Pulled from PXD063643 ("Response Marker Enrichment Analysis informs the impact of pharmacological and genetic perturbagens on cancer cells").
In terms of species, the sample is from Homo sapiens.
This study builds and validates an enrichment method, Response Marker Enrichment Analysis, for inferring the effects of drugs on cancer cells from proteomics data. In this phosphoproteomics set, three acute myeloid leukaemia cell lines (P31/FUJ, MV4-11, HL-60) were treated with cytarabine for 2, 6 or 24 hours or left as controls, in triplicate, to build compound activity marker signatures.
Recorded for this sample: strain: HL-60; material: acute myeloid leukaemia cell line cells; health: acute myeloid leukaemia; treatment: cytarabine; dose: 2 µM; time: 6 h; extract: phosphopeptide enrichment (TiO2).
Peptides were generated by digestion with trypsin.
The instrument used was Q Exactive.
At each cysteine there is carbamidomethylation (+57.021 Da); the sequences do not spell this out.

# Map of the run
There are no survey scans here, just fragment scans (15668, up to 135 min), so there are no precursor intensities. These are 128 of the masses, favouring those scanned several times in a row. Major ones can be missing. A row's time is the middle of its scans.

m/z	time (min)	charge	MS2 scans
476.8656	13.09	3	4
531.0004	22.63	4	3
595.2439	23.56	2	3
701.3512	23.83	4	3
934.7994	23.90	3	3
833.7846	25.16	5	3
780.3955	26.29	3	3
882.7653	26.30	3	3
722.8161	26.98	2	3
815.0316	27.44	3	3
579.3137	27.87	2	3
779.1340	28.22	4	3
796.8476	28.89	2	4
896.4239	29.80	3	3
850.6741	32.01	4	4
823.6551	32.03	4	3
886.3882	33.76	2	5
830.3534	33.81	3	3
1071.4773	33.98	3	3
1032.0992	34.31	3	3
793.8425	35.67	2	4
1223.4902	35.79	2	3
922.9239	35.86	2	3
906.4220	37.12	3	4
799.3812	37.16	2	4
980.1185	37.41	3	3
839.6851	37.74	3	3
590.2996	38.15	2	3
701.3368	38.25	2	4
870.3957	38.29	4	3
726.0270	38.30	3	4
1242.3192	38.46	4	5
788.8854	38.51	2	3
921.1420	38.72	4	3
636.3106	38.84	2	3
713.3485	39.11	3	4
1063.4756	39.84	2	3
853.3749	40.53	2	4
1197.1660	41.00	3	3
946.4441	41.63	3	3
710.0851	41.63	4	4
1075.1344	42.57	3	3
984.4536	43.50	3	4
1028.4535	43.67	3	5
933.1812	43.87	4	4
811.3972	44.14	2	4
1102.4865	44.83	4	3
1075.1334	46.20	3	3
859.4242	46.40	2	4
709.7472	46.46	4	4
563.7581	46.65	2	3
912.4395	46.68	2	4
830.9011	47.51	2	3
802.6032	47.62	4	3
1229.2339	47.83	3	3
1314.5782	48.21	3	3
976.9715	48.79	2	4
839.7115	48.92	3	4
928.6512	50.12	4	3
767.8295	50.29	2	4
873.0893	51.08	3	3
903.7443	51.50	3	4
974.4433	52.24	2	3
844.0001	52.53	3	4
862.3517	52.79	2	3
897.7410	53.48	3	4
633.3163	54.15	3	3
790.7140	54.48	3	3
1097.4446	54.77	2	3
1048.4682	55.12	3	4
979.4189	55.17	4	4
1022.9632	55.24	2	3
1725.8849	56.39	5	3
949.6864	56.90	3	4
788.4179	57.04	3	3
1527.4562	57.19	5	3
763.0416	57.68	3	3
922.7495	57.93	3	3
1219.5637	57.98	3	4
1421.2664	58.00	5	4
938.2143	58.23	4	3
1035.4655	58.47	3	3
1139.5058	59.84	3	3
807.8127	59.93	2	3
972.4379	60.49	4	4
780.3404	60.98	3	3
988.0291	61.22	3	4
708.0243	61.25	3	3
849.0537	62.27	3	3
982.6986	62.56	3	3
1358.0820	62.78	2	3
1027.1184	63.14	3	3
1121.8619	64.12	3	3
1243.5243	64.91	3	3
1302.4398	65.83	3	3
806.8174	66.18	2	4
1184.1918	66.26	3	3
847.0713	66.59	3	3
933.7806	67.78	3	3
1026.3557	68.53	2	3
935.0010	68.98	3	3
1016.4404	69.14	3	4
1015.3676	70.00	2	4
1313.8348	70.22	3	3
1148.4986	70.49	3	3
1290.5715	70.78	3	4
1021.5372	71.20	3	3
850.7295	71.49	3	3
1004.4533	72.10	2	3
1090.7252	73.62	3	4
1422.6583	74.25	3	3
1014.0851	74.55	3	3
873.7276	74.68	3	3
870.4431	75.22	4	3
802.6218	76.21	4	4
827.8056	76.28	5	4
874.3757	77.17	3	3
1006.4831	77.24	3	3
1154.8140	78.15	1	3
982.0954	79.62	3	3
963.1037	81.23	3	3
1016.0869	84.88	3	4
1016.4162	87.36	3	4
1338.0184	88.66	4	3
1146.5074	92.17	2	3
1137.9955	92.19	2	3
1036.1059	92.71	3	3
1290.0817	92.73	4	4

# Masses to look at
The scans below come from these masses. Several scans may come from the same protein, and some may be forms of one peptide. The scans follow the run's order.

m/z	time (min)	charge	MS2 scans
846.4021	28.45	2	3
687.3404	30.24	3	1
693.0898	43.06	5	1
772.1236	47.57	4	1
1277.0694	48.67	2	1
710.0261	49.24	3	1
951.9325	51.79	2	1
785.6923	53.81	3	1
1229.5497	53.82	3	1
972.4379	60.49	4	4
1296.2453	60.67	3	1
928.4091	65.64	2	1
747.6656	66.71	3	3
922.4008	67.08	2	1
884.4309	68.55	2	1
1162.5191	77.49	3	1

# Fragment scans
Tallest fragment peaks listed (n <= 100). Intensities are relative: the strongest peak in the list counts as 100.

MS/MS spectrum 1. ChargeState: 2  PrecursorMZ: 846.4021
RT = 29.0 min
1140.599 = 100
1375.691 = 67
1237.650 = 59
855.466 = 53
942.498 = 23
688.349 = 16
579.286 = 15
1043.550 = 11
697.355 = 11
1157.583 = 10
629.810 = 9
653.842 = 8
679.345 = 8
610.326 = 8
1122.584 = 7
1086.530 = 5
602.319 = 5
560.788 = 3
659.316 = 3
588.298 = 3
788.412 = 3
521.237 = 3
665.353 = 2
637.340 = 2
Peptide call: TVSS(ph)PPTSPRPGSAATV, probability 95%
Peak labels: y7 at 602.319 | y13-H2O²⁺ at 610.326 | y14-H3PO4²⁺ at 653.842 | b15-H3PO4²⁺ at 688.349 | y15-H3PO4²⁺ at 697.355 | y9 at 855.466 | y10 at 942.498 | y11 at 1043.550 | y12-H2O at 1122.584 | y12 at 1140.599 | y13 at 1237.650 | b15-H3PO4 at 1375.691

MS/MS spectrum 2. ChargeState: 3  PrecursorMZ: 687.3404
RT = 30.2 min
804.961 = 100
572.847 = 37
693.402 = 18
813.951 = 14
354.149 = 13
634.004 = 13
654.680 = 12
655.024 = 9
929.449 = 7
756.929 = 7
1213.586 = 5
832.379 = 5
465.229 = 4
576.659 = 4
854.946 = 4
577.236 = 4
Peptide call: DTHPGS(ph)PGSPGPALRPLPAR, probability 45%; else DT(ph)HPGSPGSPGPALRPLPAR, probability 15%
These differ only in where the modification sits.
Peak labels for the first candidate: y11²⁺ at 572.847 | b6-H3PO4 at 577.236 | parent-H3PO4³⁺ at 654.680 | y14²⁺ at 693.402 | y17-H3PO4²⁺ at 804.961

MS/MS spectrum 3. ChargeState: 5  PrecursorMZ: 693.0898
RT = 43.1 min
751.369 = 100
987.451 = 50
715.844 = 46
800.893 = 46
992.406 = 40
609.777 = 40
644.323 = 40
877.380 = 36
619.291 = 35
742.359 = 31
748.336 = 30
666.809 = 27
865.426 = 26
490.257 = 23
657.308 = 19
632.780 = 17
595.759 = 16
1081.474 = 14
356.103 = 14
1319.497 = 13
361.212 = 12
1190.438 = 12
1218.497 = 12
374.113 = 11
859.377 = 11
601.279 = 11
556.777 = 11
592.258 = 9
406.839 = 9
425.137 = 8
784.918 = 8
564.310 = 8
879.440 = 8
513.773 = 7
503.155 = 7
Peptide call: CGS(ph)GPVHISGQ(deam)HLVAVEEDAESEDEEEEDVK, probability 80%
Peak labels: y3 at 361.212 | y4 at 490.257 | y5-H2O at 601.279 | y5 at 619.291 | b13-H3PO4²⁺ at 657.308 | b15-H3PO4²⁺ at 742.359 | y6 at 748.336 | y7-H2O at 859.377 | y7 at 877.380 | y8 at 992.406 | y11-H2O at 1319.497

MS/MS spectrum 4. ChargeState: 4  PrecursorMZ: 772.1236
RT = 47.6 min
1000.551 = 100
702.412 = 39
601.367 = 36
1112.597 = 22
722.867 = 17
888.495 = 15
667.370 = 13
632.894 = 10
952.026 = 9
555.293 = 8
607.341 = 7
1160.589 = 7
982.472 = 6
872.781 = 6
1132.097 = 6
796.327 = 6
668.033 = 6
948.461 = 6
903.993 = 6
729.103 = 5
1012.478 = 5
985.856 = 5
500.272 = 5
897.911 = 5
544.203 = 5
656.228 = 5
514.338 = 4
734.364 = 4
Peptide call: SSPTS(ph)PTSCTPPPRPPVLEEWTSAAKPK, probability 20%; else SS(ph)PTSPTSCTPPPRPPVLEEWTSAAKPK, probability 20%; else SSPTSPTSCT(ph)PPPRPPVLEEWTSAAKPK, probability 5%
These differ only in where the modification sits.
Peak labels for the first candidate: y9-H2O²⁺ at 500.272 | y5 at 514.338 | y6 at 601.367 | y18³⁺ at 667.370 | y7 at 702.412 | y8 at 888.495 | y17²⁺ at 952.026 | y18²⁺ at 1000.551

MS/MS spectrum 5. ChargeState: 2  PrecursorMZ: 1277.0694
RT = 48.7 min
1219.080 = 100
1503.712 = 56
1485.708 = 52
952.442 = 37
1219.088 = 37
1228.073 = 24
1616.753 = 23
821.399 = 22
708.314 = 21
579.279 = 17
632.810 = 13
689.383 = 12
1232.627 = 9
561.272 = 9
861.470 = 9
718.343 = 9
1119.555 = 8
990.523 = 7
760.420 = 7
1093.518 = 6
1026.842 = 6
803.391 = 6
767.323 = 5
Peptide call: SFSKEELMSS(ph)DLEETAGSTSIPK, probability 70%; else SFSKEELMS(ph)SDLEETAGSTSIPK, probability 20%
These differ only in where the modification sits.
Peak labels for the first candidate: b5-H2O at 561.272 | b5 at 579.279 | y7 at 689.383 | b6 at 708.314 | y8 at 760.420 | b7-H2O at 803.391 | b7 at 821.399 | y9 at 861.470 | b8 at 952.442 | y10 at 990.523 | y11 at 1119.555 | parent-H3PO4²⁺ at 1228.073 | y12 at 1232.627 | y15-H3PO4 at 1503.712

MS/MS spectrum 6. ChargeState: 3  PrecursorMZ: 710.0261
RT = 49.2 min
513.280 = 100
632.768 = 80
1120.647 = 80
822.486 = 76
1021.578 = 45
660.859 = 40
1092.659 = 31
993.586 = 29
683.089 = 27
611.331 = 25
Peptide call: RIQDPVLQAVTS(ph)QTSLPGH selected as M+1, probability 40%; else RIQDPVLQAVTSQTS(ph)LPGH selected as M+1, probability 25%; else RIQDPVLQAVTSQT(ph)SLPGH selected as M+1, probability 15%; else RIQDPVLQAVT(ph)SQTSLPGH selected as M+1, probability 10%
These differ only in where the modification sits.
Peak labels for the first candidate: b4 at 513.280 | y13-H3PO4²⁺ at 660.859 | b7 at 822.486 | a9 at 993.586 | b9 at 1021.578 | a10 at 1092.659 | b10 at 1120.647

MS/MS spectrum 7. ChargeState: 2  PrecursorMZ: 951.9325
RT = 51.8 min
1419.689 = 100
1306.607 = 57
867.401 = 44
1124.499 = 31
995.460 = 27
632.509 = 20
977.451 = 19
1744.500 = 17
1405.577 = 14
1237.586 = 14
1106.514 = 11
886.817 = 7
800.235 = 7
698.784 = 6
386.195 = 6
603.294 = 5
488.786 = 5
Peptide call: SGLQLS(ph)LEQGTGENSFR, probability 90%
Peak labels: y8 at 867.401 | y9-H2O at 977.451 | y9 at 995.460 | y10 at 1124.499 | y11 at 1237.586 | y12-H3PO4 at 1306.607 | y13-H3PO4 at 1419.689

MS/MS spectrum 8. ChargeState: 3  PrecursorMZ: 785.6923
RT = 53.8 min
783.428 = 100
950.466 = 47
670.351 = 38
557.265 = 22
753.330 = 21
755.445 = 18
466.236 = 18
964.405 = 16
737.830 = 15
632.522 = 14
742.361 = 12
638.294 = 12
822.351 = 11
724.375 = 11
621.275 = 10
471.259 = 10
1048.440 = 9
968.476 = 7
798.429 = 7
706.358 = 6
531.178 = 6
Peptide call: VRADDLLPLGDQT(ph)QDGDFGSR, probability 85%; else VRADDLLPLGDQTQDGDFGS(ph)R, probability 5%
These differ only in where the modification sits.
Peak labels for the first candidate: y4 at 466.236 | b5 at 557.265 | y6 at 638.294 | b6 at 670.351 | y14-H3PO4²⁺ at 737.830 | y7 at 753.330 | b7 at 783.428 | y9-H3PO4 at 964.405

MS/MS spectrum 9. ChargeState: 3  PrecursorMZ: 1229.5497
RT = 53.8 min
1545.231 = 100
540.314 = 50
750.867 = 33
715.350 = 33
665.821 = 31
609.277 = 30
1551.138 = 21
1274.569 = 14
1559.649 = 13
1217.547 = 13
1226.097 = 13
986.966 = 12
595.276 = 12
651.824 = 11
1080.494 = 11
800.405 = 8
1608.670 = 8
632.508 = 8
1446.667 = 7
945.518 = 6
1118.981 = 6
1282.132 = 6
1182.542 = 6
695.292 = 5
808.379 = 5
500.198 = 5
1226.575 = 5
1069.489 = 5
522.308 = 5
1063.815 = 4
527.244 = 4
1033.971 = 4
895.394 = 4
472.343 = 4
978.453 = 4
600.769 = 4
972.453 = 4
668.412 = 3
Peptide call: CGSGPVHISGQHLVAVEEDAES(ph)EDEEEEDVKLL, probability 90%
Peak labels: y4 at 472.343 | b12-NH3²⁺ at 600.769 | b12²⁺ at 609.277 | b13²⁺ at 665.821 | b7 at 695.292 | b14²⁺ at 715.350 | b15²⁺ at 750.867 | b16²⁺ at 800.405 | b8 at 808.379 | b9 at 895.394 | b19-NH3²⁺ at 978.453 | b19²⁺ at 986.966 | b11 at 1080.494 | b12 at 1217.547 | b30-H3PO4²⁺ at 1608.670

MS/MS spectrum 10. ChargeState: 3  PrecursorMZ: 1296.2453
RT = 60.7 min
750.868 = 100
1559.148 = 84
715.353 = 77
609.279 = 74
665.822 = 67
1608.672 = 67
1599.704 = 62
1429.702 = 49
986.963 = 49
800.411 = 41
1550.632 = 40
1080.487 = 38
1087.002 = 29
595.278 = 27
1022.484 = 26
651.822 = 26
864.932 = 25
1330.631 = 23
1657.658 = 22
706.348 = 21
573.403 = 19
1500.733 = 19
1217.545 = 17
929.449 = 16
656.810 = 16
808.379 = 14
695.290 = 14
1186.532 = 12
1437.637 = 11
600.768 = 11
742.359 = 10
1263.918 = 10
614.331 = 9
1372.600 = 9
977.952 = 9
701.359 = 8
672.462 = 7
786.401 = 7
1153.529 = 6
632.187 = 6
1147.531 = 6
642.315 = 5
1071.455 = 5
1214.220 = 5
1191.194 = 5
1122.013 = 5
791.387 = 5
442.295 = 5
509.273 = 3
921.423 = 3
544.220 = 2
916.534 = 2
Relative to scan 9, this peptide measures about 200.09 Da heavier. Recurring here: that scan's b11, b12, b12²⁺, b13²⁺, b14²⁺, b15²⁺, b16²⁺ and b19²⁺.
Peptide call: CGSGPVHISGQHLVAVEEDAES(ph)EDEEEEDVKLLSI, probability 98%
Peak labels: y5 at 573.403 | b12-NH3²⁺ at 600.768 | b12²⁺ at 609.279 | b13-H2O²⁺ at 656.810 | b13²⁺ at 665.822 | y6 at 672.462 | b7 at 695.290 | b14-H2O²⁺ at 706.348 | b14²⁺ at 715.353 | b15-NH3²⁺ at 742.359 | b15²⁺ at 750.868 | b16-H2O²⁺ at 791.387 | b16²⁺ at 800.411 | b8 at 808.379 | b17²⁺ at 864.932 | y8 at 916.534 | b18²⁺ at 929.449 | b19-H2O²⁺ at 977.952 | b19²⁺ at 986.963 | b20²⁺ at 1022.484 | b11 at 1080.487 | b21²⁺ at 1087.002 | b12 at 1217.545 | b13 at 1330.631 | b26-H3PO4²⁺ at 1372.600 | b14 at 1429.702 | b15 at 1500.733 | b28²⁺ at 1550.632 | b29-H3PO4²⁺ at 1559.148 | b30-H3PO4²⁺ at 1608.672 | b30²⁺ at 1657.658

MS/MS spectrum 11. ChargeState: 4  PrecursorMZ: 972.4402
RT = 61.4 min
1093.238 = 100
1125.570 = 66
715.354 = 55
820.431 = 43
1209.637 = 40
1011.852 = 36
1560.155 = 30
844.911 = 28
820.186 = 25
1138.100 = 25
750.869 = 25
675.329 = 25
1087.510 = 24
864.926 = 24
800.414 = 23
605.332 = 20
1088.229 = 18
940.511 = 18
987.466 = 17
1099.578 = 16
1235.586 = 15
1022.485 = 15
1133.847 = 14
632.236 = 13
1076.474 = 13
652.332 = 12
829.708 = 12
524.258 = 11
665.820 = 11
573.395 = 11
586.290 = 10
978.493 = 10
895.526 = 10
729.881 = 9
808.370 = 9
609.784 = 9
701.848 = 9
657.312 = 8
The same neutral mass as scan 10, at another charge. Shared peaks include scan 10's b8, b13²⁺, b14²⁺, b15²⁺, b16²⁺, b17²⁺, b20²⁺ and y5.
Peptide call: CGSGPVHISGQHLVAVEEDAES(ph)EDEEEEDVKLLSI, probability 65%; else CGSGPVHISGQHLVAVEEDAESEDEEEEDVKLLS(ph)I, probability 25%
These differ only in where the modification sits.
Peak labels for the first candidate: y5 at 573.395 | y11²⁺ at 652.332 | b13-NH3²⁺ at 657.312 | b13²⁺ at 665.820 | b14²⁺ at 715.354 | b15²⁺ at 750.869 | b16²⁺ at 800.414 | b8 at 808.370 | b17²⁺ at 864.926 | b20²⁺ at 1022.485

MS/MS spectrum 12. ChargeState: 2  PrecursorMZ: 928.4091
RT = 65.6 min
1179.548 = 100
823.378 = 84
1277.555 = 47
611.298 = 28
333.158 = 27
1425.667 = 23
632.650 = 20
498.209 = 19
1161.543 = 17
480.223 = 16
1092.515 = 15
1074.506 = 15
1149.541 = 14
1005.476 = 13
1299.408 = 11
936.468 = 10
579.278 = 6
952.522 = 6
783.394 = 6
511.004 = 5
Peptide call: GFQFVSSS(ph)LPDICYR, probability 70%; else GFQFVSS(ph)SLPDICYR, probability 25%
These differ only in where the modification sits.
Peak labels for the first candidate: b3 at 333.158 | b4 at 480.223 | y3 at 498.209 | y4 at 611.298 | y6 at 823.378 | y7 at 936.468 | y8-H3PO4 at 1005.476 | y9-H3PO4 at 1092.515 | y10-H3PO4 at 1179.548 | y12-H3PO4 at 1425.667

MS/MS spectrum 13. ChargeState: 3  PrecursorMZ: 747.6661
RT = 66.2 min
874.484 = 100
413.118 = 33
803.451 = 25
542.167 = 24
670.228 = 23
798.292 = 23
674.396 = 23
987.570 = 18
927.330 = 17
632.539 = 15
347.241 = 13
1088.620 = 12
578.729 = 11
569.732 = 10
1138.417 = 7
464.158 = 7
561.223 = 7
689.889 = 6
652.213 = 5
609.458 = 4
Peptide call: (ac)-S(ph)GEDEQQEQTIAEDLVVTK, probability 99%
Peak labels: b5-H3PO4 at 542.167 | b6-H3PO4 at 670.228 | b7-H3PO4 at 798.292 | y7 at 803.451 | y8 at 874.484 | b8-H3PO4 at 927.330 | y9 at 987.570 | y10 at 1088.620

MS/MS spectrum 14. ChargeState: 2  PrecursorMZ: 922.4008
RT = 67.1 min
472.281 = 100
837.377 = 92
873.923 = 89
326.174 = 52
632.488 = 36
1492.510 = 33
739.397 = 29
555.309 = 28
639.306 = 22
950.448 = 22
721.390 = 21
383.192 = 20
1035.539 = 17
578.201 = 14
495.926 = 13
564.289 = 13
Peptide call: AAAGPLDMS(ph)LPST(ph)PDIK, probability 75%; else AAAGPLDMS(ph)LPS(ph)TPDIK, probability 15%
These differ only in where the modification sits.
Peak labels for the first candidate: internal GPLD at 383.192 | y4 at 472.281 | y5-H3PO4 at 555.309 | y7-H3PO4 at 739.397 | y7 at 837.377 | y8 at 950.448

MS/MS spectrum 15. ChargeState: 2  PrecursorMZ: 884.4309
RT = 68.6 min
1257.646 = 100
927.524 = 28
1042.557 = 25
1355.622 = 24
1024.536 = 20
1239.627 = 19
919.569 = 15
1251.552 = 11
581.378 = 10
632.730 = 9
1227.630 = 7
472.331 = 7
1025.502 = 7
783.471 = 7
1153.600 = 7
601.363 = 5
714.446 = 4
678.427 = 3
Peptide call: EGLISQDGSS(ph)LEALLR, probability 70%; else EGLISQDGS(ph)SLEALLR, probability 20%
These differ only in where the modification sits.
Peak labels for the first candidate: y4 at 472.331 | y5 at 601.363 | y6 at 714.446 | y7-H3PO4 at 783.471 | y9-H3PO4 at 927.524 | y9 at 1025.502 | y10-H3PO4 at 1042.557 | y11-NH3 at 1251.552 | y12-H3PO4 at 1257.646 | y12 at 1355.622

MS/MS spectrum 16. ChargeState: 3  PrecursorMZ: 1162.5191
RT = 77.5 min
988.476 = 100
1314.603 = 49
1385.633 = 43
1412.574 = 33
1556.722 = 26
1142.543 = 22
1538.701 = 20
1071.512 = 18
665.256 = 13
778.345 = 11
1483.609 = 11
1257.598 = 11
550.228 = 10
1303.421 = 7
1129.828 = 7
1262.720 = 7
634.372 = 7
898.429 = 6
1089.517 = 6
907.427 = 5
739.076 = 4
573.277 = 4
Peptide call: LTPRPS(ph)PSPMIESTPMSIAGDAT(ph)PLLDEMDR, probability 40%; else LTPRPSPS(ph)PMIESTPMSIAGDAT(ph)PLLDEMDR, probability 25%; else LT(ph)PRPSPSPMIESTPMSIAGDAT(ph)PLLDEMDR, probability 15%
These differ only in where the modification sits.
Peak labels for the first candidate: y4 at 550.228 | b6-H3PO4 at 634.372 | y5 at 665.256 | y6 at 778.345 | y17-H3PO4²⁺ at 907.427 | y8 at 988.476 | y9-H3PO4 at 1071.512 | y10-H3PO4 at 1142.543 | b11 at 1257.598 | y12-H3PO4 at 1314.603 | y13-H3PO4 at 1385.633 | y12 at 1412.574 | y13 at 1483.609 | y28-H3PO4²⁺ at 1538.701 | b14-H2O at 1556.722

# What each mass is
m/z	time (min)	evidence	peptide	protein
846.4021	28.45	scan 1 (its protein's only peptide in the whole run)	TVSS(ph)PPTSPRPGSAATV	SRP72 (rests on one peptide)
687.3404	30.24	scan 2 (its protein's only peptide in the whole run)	DTHPGS(ph)PGSPGPALRPLPAR (only a guess)	ZNF444, if the peptide is right (rests on one peptide)
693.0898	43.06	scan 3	CGS(ph)GPVHISGQ(deam)HLVAVEEDAESEDEEEEDVK (uncertain)	NPM1, if the peptide is right
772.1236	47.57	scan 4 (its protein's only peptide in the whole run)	SSPTS(ph)PTSCTPPPRPPVLEEWTSAAKPK (only a guess)	RASGRP2, if the peptide is right (rests on one peptide)
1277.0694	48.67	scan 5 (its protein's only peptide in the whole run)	SFSKEELMSS(ph)DLEETAGSTSIPK (site uncertain)	NOP56 (rests on one peptide)
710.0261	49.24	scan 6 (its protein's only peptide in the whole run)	RIQDPVLQAVTS(ph)QTSLPGH selected as M+1 (site uncertain)	METTL1 (rests on one peptide)
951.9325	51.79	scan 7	SGLQLS(ph)LEQGTGENSFR	SP100
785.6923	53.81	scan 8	VRADDLLPLGDQT(ph)QDGDFGSR (site uncertain)	SART1
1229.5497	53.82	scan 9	CGSGPVHISGQHLVAVEEDAES(ph)EDEEEEDVKLL	NPM1
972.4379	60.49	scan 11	CGSGPVHISGQHLVAVEEDAES(ph)EDEEEEDVKLLSI (site uncertain)	NPM1
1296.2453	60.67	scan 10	CGSGPVHISGQHLVAVEEDAES(ph)EDEEEEDVKLLSI	NPM1
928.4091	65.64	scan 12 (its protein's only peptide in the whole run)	GFQFVSSS(ph)LPDICYR (site uncertain)	CNBP (rests on one peptide)
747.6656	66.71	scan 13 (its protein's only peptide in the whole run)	(ac)-S(ph)GEDEQQEQTIAEDLVVTK	PA2G4 (rests on one peptide)
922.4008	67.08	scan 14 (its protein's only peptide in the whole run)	AAAGPLDMS(ph)LPST(ph)PDIK (site uncertain)	ATF7 (rests on one peptide)
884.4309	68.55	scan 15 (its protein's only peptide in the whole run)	EGLISQDGSS(ph)LEALLR (site uncertain)	DPF2 (rests on one peptide)
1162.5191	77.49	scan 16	LTPRPS(ph)PSPMIESTPMSIAGDAT(ph)PLLDEMDR (site uncertain)	SUPT6H

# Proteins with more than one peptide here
- Scans 9, 10 and 11: 2 peptides of Nucleophosmin (NPM1, P06748). These scans cover residues 104-138 of its 294 residues. Scan 3 may belong here too.